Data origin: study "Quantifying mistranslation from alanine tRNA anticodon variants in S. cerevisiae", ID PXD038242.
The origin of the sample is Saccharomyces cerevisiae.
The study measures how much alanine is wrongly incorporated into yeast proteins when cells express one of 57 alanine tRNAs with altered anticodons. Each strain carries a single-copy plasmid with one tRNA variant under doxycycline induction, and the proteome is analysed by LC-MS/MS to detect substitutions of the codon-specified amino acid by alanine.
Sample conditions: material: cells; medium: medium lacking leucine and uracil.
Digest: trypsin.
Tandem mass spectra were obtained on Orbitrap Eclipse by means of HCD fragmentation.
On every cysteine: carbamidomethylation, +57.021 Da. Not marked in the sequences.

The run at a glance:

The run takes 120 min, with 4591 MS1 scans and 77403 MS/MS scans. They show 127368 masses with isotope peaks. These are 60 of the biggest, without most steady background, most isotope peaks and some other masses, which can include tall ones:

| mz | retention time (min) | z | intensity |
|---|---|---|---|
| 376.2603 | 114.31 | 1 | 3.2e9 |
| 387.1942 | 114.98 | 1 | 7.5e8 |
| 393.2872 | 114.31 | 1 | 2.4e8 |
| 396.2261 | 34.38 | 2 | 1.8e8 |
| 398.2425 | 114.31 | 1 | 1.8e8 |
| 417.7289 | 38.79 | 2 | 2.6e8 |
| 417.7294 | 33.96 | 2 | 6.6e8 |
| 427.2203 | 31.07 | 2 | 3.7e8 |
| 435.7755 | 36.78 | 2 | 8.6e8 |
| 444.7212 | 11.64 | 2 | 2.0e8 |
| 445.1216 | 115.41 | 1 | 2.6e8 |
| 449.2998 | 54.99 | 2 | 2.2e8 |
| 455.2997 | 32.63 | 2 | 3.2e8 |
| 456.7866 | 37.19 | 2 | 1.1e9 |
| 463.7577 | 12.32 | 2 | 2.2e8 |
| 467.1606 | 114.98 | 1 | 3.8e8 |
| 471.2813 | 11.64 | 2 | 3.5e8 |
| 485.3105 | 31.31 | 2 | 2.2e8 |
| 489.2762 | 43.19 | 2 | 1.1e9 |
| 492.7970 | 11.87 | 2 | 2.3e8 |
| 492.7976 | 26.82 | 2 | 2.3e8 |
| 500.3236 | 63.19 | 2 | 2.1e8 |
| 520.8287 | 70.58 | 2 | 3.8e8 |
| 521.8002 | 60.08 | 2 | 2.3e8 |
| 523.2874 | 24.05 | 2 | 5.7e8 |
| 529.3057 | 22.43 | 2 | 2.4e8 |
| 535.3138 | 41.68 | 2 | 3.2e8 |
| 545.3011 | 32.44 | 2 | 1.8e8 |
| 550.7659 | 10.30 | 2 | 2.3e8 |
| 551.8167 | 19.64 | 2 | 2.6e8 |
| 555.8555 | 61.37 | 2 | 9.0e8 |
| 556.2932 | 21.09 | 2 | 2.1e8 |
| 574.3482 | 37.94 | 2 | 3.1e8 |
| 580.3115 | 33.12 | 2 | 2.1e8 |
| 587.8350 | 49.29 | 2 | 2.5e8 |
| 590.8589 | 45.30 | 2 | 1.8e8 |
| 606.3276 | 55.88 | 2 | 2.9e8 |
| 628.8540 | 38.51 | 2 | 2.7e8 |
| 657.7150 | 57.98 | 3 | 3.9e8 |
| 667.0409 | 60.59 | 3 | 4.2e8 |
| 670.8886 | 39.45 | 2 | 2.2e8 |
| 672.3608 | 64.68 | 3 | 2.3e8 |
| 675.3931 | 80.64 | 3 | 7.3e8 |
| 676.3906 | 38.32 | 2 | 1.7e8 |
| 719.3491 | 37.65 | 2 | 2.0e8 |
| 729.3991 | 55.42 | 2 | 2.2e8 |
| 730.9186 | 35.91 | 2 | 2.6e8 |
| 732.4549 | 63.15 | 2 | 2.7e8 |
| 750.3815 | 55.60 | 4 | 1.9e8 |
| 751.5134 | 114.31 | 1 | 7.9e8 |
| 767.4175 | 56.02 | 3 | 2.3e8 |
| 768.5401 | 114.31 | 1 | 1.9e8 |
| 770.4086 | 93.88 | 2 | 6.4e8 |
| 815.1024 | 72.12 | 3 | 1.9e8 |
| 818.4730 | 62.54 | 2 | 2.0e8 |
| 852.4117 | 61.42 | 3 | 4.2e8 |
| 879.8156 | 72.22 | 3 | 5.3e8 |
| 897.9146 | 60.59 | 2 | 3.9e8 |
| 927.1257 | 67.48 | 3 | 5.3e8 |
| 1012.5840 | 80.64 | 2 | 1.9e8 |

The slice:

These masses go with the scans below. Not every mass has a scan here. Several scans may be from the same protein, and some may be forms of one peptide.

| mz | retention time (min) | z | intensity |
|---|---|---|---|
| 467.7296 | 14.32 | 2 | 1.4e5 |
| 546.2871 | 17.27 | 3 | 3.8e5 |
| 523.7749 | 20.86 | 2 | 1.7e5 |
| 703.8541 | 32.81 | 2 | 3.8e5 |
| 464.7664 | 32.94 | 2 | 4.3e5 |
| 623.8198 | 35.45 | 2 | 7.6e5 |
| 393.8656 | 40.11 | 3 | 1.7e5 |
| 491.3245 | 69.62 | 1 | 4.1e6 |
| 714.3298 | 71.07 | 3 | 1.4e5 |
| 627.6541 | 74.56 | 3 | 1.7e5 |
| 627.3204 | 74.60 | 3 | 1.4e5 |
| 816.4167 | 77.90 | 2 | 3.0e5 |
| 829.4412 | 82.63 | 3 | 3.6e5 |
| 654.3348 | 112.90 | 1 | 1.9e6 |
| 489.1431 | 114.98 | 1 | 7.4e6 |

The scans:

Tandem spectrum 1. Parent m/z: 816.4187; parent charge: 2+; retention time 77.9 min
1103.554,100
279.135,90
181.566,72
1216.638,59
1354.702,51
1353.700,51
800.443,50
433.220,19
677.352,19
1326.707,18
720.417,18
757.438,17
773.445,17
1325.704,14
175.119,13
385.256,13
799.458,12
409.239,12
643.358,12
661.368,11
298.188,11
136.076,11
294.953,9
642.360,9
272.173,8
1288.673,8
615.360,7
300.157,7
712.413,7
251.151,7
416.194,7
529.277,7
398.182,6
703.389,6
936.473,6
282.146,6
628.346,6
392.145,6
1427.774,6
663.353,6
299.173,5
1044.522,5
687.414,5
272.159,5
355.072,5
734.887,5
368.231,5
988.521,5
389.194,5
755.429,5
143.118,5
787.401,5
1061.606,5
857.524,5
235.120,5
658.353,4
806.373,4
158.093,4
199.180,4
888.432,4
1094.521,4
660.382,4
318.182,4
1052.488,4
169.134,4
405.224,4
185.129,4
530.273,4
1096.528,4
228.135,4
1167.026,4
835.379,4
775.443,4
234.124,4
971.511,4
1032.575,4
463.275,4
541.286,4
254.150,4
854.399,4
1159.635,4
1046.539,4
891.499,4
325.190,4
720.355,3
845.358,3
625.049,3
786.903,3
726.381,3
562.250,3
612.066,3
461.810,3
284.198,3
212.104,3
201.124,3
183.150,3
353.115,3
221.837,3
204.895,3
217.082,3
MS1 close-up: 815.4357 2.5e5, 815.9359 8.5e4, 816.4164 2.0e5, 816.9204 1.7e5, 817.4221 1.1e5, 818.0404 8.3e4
Identified fragments: nothing assigned
Proposed sequence: unassigned

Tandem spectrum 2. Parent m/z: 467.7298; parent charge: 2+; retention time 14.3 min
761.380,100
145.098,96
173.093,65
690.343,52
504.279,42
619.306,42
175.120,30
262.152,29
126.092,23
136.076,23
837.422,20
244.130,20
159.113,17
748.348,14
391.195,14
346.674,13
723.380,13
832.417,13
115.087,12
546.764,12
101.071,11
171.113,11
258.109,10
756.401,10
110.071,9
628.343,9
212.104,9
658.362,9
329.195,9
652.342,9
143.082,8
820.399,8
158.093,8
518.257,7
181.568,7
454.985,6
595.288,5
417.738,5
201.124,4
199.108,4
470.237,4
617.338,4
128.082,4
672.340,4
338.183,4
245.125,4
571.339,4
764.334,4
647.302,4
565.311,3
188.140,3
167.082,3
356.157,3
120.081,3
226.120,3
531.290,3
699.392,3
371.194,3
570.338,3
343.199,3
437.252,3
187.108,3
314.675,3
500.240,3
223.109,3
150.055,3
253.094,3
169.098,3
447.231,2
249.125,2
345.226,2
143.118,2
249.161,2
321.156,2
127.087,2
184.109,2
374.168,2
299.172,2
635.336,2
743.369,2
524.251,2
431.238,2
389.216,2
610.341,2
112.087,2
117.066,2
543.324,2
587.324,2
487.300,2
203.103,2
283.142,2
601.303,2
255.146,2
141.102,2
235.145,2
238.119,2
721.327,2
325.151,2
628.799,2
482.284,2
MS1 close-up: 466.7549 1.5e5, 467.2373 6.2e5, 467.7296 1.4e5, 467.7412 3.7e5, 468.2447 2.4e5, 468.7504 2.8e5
Identified fragments: 175.12 y1 +R; 389.22 y3 +VD; 518.26 y4 +E; 647.30 y5 +E; 748.35 y6 +T; 187.11 b2 +SV; 158.09 y1-NH3; 169.10 b2-H2O; 159.11 a2; 112.09 immonium R-NH3
Proposed sequence: SVTEEVDR [moderate, 70%]
Protein: Phospholipase D1 (SPO14, P36126), if the peptide is right
Likely also present: TAAADIESR (2+), giving 173.09 b2; 244.13 b3; 262.15 y2; 391.20 y3; 504.28 y4; 619.31 y5; 690.34 y6; 761.38 y7; 832.42 y8

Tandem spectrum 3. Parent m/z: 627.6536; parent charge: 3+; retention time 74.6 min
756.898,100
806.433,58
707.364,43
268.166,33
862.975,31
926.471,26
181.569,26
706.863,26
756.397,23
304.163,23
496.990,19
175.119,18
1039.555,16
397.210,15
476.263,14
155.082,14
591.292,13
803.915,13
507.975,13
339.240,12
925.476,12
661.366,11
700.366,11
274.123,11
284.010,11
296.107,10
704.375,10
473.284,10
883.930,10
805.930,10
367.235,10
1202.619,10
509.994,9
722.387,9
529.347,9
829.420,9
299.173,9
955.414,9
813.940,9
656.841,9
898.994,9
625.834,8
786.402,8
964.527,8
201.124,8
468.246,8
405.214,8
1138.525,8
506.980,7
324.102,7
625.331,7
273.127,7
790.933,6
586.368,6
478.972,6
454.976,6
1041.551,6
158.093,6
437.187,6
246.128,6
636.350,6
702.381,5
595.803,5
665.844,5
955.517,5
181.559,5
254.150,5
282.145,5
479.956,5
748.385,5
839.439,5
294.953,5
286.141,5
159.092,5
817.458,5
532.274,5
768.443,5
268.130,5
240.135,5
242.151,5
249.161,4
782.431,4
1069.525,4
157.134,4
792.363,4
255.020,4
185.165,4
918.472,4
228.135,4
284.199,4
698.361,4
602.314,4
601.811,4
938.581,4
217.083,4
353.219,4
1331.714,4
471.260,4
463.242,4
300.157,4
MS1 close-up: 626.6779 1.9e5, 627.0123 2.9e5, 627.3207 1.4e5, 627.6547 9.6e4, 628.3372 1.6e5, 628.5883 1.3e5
Identified fragments: 175.12 y1 +R; 304.16 y2 +E; 532.27 y4 +LD; 702.38 y5 +K[Acetyl]; 839.44 y6 +H; 926.47 y7 +S; 1039.56 y8 +L; 1202.62 y9 +Y; 601.81 y9++; 665.84 y10++ +Q; 722.39 y11++ +L; 803.92 y12++ +Y; 883.93 y13++ +C; 274.12 b2 +IC; 437.19 b3 +Y; 158.09 y1-NH3; 656.84 y10-H2O++; 246.13 a2; 602.31 y9++ isotope
Proposed sequence: ICYLQYLSHK[Acetyl]LDER at M+1 [very strong, 99%]
Protein: Phospholipase D1 (SPO14, P36126)

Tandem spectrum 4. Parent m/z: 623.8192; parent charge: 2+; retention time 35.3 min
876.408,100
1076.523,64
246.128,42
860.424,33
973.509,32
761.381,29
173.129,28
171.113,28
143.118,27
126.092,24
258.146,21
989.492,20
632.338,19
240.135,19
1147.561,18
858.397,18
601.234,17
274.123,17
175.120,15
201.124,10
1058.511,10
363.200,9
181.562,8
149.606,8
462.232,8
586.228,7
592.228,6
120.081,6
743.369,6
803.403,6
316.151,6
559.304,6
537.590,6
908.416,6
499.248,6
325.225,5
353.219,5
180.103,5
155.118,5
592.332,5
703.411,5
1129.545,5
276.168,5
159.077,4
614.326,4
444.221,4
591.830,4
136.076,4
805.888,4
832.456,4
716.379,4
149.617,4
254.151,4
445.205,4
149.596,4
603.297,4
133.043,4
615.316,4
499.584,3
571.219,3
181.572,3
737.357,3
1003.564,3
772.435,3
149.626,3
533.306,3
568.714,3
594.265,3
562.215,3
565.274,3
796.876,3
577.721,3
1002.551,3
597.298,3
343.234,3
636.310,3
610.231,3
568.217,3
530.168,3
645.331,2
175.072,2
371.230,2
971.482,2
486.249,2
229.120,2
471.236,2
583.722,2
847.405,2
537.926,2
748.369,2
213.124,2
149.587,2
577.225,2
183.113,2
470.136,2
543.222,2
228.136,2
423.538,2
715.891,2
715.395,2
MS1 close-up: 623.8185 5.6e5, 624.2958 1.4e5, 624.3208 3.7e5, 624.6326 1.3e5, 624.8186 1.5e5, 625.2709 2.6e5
Identified fragments: 175.12 y1 +R; 645.33 y5; 803.40 y7 +SA; 860.42 y8 +G; 973.51 y9 +I; 274.12 b2 +CI; 133.04 a1; 246.13 a2
Proposed sequence: CIIGSANINER [very strong, 99%]
Protein: Phospholipase D1 (SPO14, P36126)

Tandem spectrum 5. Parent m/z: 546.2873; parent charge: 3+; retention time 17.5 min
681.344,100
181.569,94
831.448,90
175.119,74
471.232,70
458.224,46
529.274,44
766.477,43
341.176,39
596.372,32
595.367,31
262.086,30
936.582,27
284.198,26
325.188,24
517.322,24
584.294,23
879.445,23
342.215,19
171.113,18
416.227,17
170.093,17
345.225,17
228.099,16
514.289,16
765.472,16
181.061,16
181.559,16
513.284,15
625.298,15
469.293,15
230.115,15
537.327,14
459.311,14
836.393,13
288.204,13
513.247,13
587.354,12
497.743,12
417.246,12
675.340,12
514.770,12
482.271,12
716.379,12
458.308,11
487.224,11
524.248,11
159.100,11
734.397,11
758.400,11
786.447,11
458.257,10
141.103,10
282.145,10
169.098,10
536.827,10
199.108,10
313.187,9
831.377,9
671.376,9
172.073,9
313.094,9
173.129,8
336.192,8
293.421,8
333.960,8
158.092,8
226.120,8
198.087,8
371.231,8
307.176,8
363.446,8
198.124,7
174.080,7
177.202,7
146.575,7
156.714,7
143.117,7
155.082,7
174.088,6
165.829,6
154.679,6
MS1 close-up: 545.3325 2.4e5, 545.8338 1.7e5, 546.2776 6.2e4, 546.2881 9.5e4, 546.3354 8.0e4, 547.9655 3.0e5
Identified fragments: 175.12 y1 +R; 513.25 y5; 584.29 y6 +A; 681.34 y7 +P; 341.18 y7++; 879.45 y9 +PT; 284.20 b2 +LK[Acetyl]; 371.23 b3 +S; 458.26 b4 +S; 671.38 b6 +VN; 336.19 b6++; 758.40 b7 +S; 158.09 y1-NH3; 625.30 y13-NH3++; 226.12 int(PAG); 143.12 immonium K(ac)
Proposed sequence: LK[Acetyl]SSVNSPTPAGSGHR [moderate, 80%] / [Acetyl]-LKSSVNSPTPAGSGHR [very weak, 20%]
The site of the modification is ambiguous.
Protein: Phospholipase D1 (SPO14, P36126)

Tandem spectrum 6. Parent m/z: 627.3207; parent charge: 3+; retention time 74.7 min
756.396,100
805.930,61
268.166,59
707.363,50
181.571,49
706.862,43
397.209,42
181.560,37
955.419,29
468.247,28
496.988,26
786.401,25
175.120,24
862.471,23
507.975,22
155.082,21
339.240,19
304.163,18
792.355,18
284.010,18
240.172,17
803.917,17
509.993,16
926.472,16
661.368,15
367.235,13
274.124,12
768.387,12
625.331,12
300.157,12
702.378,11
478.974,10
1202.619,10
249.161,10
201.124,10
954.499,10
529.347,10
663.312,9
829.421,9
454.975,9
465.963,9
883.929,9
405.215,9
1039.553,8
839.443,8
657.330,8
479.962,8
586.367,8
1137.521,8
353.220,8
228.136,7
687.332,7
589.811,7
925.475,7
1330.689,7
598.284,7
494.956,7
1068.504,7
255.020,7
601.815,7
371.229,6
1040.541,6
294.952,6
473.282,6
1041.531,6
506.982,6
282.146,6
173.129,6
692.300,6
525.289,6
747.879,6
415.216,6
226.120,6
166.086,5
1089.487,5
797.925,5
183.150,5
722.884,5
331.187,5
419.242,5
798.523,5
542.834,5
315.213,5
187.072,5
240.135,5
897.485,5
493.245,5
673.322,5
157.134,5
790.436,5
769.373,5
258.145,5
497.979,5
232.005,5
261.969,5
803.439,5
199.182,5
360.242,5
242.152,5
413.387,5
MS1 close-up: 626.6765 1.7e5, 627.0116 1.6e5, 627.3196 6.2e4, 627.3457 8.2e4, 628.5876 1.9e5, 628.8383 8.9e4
Identified fragments: 175.12 y1 +R; 304.16 y2 +E; 702.38 y5 +K[Acetyl]LD; 839.44 y6 +H; 926.47 y7 +S; 1039.55 y8 +L; 1202.62 y9 +Y; 601.82 y9++; 1330.69 y10 +Q; 803.92 y12++ +YL; 883.93 y13++ +C; 274.12 b2 +IC; 657.33 y10-NH3++
Proposed sequence: ICYLQYLSHK[Acetyl]LDER [strong, 90%]
Protein: Phospholipase D1 (SPO14, P36126)

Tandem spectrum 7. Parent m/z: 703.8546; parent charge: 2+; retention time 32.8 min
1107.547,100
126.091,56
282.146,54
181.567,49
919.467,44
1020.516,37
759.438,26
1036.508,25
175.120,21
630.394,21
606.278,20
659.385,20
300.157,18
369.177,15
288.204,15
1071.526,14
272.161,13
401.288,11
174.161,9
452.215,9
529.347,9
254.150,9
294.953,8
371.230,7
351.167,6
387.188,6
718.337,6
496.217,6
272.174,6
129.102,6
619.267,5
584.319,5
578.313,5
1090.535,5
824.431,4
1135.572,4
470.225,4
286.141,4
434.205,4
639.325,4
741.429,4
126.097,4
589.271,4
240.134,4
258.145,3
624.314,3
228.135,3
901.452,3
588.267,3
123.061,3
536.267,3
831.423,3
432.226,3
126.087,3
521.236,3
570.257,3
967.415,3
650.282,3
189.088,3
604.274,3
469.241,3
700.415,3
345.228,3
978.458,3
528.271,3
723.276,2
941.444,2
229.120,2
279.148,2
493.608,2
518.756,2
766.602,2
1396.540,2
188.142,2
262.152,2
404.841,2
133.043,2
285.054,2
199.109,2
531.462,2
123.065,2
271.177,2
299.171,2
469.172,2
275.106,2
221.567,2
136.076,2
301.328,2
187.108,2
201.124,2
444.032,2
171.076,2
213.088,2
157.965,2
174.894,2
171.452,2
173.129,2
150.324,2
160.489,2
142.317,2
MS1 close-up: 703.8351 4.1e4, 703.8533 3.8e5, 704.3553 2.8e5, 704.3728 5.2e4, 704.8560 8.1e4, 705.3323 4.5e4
Identified fragments: 175.12 y1 +R; 288.20 y2 +L; 401.29 y3 +I; 529.35 y4 +Q; 630.39 y5 +T; 759.44 y6 +E; 919.47 y7 +C; 1020.52 y8 +T; 1107.55 y9 +S; 639.33 y10++ +K[Acetyl]; 300.16 b2 +EK[Acetyl]; 387.19 b3 +S; 271.18 y2-NH3; 741.43 y6-H2O; 901.45 y7-H2O; 282.15 b2-H2O; 369.18 b3-H2O; 470.23 b4-H2O; 272.16 a2; 171.08 int(ST-H2O); 189.09 int(ST); 240.13 int(K[Acetyl]S-H2O); 258.15 int(K[Acetyl]S); 126.09 immonium K(ac)-NH3; 133.04 immonium C(cam)
Proposed sequence: EK[Acetyl]STCETQILR [very strong, 99%]
Protein: Phospholipase D1 (SPO14, P36126)

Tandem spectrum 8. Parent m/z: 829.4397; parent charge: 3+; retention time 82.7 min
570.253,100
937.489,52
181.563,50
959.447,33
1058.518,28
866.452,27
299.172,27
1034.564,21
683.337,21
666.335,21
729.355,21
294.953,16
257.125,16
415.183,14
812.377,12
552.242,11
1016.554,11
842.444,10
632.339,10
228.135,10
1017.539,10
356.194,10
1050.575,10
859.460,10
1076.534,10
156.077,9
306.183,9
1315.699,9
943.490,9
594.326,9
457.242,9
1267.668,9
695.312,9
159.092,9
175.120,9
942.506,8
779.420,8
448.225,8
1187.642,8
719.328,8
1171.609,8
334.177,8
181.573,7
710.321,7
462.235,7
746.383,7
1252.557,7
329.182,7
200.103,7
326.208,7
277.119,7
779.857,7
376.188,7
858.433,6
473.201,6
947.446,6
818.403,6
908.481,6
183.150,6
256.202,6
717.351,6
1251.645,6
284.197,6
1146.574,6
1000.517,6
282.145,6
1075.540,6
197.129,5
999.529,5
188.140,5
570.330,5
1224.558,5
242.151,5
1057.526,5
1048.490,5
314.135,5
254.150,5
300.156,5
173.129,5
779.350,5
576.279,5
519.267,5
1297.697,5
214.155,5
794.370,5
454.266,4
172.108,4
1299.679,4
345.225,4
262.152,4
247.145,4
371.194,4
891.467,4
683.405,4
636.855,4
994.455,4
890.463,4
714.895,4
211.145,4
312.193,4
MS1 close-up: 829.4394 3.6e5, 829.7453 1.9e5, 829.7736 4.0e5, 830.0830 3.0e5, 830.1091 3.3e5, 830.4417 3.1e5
Identified fragments: nothing assigned
Proposed sequence: no peptide assigned

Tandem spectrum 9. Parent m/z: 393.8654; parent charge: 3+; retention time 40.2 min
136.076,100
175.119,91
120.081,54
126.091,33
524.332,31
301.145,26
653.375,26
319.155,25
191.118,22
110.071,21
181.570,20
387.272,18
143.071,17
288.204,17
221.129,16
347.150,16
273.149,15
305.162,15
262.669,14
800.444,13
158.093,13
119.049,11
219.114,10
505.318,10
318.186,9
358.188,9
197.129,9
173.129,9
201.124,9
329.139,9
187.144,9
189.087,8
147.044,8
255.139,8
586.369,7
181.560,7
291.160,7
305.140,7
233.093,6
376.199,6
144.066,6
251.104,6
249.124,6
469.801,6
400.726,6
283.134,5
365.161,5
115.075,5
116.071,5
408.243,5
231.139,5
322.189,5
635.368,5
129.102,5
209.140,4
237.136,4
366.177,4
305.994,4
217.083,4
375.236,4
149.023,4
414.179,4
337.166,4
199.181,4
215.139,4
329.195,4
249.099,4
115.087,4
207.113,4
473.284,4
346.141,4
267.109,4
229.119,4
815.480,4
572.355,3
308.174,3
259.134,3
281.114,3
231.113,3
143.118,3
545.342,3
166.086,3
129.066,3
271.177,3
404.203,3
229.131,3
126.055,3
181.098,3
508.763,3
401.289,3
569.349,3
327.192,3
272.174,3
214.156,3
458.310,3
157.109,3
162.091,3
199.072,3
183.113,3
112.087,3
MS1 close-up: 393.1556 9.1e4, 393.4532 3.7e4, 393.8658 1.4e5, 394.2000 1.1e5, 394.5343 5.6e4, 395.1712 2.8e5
Identified fragments: 175.12 y1 +R; 288.20 y2 +L; 387.27 y3 +V; 524.33 y4 +H; 262.67 y4++; 653.38 y5 +E; 327.19 y5++; 800.44 y6 +F; 400.73 y6++; 508.76 y8++ +DT; 157.11 y1-H2O; 158.09 y1-NH3; 271.18 y2-NH3; 635.37 y5-H2O; 318.19 y5-H2O++; 251.10 a2; 189.09 int(DT-CO); 199.07 int(DT-H2O); 209.14 int(HV-CO); 217.08 int(DT); 221.13 int(TF-CO); 231.11 int(TF-H2O); 237.14 int(HV); 249.10 int(EH-H2O); 249.12 int(TF); 267.11 int(EH); 366.18 int(EHV); 414.18 int(FEH); 110.07 immonium H; 112.09 immonium R-NH3; 120.08 immonium F; 136.08 immonium Y
Proposed sequence: YDTFEHVLR [very strong, 99%]
Protein: Phospholipase D1 (SPO14, P36126)

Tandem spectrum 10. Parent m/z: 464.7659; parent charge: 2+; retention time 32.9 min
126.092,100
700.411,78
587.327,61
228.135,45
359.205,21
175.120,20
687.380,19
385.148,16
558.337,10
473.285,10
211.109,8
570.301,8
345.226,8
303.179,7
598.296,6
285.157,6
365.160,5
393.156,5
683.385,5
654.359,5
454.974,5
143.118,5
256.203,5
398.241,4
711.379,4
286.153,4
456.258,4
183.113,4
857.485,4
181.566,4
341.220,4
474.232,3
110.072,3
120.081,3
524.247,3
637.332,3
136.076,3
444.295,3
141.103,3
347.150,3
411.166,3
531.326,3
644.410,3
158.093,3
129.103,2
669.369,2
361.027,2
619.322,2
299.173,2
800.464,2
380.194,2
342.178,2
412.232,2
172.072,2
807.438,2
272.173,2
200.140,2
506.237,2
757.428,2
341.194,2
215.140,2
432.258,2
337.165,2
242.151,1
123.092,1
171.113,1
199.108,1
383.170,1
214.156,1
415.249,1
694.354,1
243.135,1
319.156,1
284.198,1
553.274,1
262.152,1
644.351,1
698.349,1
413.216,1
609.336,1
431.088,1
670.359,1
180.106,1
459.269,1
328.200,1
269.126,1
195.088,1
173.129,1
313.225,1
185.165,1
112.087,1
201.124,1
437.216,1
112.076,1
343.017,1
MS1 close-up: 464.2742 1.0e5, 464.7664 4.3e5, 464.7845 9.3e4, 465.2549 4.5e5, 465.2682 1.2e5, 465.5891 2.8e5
Identified fragments: 175.12 y1 +R; 345.23 y3 +GI; 444.30 y4 +V; 558.34 y5 +N; 687.38 y6 +E; 800.46 y7 +I; 857.49 y8 +G; 242.15 b3 +AGI; 158.09 y1-NH3; 328.20 y3-NH3; 669.37 y6-H2O; 670.36 y6-NH3; 214.16 a3; 112.09 immonium R-NH3
Proposed sequence: AGIENVGIR [strong, 90%]
Protein: Phospholipase D1 (SPO14, P36126)

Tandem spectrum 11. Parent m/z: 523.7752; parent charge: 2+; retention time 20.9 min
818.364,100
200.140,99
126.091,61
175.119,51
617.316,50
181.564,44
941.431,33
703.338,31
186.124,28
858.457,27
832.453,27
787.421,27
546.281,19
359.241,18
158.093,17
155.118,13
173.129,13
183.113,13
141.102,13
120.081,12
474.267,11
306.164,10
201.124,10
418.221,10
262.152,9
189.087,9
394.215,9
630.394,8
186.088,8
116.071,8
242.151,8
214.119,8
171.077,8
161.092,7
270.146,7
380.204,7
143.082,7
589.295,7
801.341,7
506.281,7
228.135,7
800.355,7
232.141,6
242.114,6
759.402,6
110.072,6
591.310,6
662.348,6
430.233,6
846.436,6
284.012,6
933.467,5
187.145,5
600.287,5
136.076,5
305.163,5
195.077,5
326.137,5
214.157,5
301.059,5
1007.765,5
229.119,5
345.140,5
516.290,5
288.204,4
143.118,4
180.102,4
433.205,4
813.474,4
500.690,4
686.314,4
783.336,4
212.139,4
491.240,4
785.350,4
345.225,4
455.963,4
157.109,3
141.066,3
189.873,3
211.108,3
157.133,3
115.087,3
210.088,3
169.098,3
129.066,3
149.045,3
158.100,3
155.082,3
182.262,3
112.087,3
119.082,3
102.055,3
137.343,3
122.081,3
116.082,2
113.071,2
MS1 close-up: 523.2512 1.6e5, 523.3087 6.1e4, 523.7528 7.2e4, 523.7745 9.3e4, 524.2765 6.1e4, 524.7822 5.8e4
Identified fragments: 175.12 y1 +R; 418.22 y3 +GW; 546.28 y4 +Q; 617.32 y5 +A; 787.42 y6 +K[Acetyl]; 394.22 y6++; 858.46 y7 +A; 189.09 b2 +ST; 430.23 b4 +AK[Acetyl]; 157.11 y1-H2O; 158.09 y1-NH3; 600.29 y5-NH3; 171.08 b2-H2O; 242.11 b3-H2O; 306.16 b6-H2O++; 161.09 a2; 112.09 immonium R-NH3; 126.09 immonium K(ac)-NH3; 143.12 immonium K(ac)
Proposed sequence: STAK[Acetyl]AQGWR [very strong, 99%]
Protein: Phospholipase D1 (SPO14, P36126)

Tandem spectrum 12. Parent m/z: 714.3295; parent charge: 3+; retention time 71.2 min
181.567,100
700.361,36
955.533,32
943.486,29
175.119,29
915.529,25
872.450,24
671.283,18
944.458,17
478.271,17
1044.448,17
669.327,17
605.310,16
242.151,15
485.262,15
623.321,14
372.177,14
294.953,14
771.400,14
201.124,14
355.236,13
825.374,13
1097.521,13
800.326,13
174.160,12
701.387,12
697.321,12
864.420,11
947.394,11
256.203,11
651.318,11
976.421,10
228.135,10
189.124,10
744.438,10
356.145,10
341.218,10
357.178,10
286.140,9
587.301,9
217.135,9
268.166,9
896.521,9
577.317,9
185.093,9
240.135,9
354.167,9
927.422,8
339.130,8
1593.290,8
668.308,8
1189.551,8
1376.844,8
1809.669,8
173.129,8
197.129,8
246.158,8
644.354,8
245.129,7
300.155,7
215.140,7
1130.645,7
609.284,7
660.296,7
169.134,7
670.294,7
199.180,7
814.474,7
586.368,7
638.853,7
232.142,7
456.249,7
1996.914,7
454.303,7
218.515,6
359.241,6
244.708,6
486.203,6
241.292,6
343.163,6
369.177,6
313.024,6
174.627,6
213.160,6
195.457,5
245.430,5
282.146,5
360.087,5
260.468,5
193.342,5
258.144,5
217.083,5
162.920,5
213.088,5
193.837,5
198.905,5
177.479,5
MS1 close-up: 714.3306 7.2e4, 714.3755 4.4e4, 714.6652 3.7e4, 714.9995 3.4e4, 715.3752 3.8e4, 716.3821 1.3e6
Identified fragments: 175.12 y1 +R; 671.28 y5; 800.33 y6 +E; 947.39 y7 +F; 1044.45 y8 +P; 300.16 b3 +IAD; 927.42 b8; 1097.52 b9 +K[Acetyl]; 282.15 b3-H2O
Proposed sequence: IADFHDLDK[Acetyl]PFESMYDR [strong, 90%]
Protein: Phospholipase D1 (SPO14, P36126)

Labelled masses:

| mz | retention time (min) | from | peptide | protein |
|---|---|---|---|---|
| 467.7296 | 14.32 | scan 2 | SVTEEVDR (uncertain) | SPO14, if the peptide is right |
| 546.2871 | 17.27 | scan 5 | LK[Acetyl]SSVNSPTPAGSGHR (site uncertain) | SPO14 |
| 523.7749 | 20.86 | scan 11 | STAK[Acetyl]AQGWR | SPO14 |
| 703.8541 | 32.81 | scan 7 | EK[Acetyl]STCETQILR | SPO14 |
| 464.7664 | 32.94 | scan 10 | AGIENVGIR | SPO14 |
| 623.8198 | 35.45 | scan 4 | CIIGSANINER | SPO14 |
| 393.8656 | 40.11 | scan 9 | YDTFEHVLR | SPO14 |
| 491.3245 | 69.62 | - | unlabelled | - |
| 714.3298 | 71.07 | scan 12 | IADFHDLDK[Acetyl]PFESMYDR | SPO14 |
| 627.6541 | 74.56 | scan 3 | ICYLQYLSHK[Acetyl]LDER at M+1 | SPO14 |
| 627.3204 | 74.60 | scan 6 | ICYLQYLSHK[Acetyl]LDER | SPO14 |
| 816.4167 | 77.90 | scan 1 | unlabelled | - |
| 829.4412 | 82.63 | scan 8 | unlabelled | - |
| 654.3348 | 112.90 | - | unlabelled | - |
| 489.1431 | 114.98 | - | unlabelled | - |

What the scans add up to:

- Scans 3, 4, 5, 6, 7, 9, 10, 11 and 12: 8 peptides of Phospholipase D1 (SPO14, P36126). These scans cover residues 173-188, 506-514, 819-827, 848-864, 933-943, 1107-1117, 1297-1305 and 1408-1421 of its 1683 residues. Scan 2 may belong here too.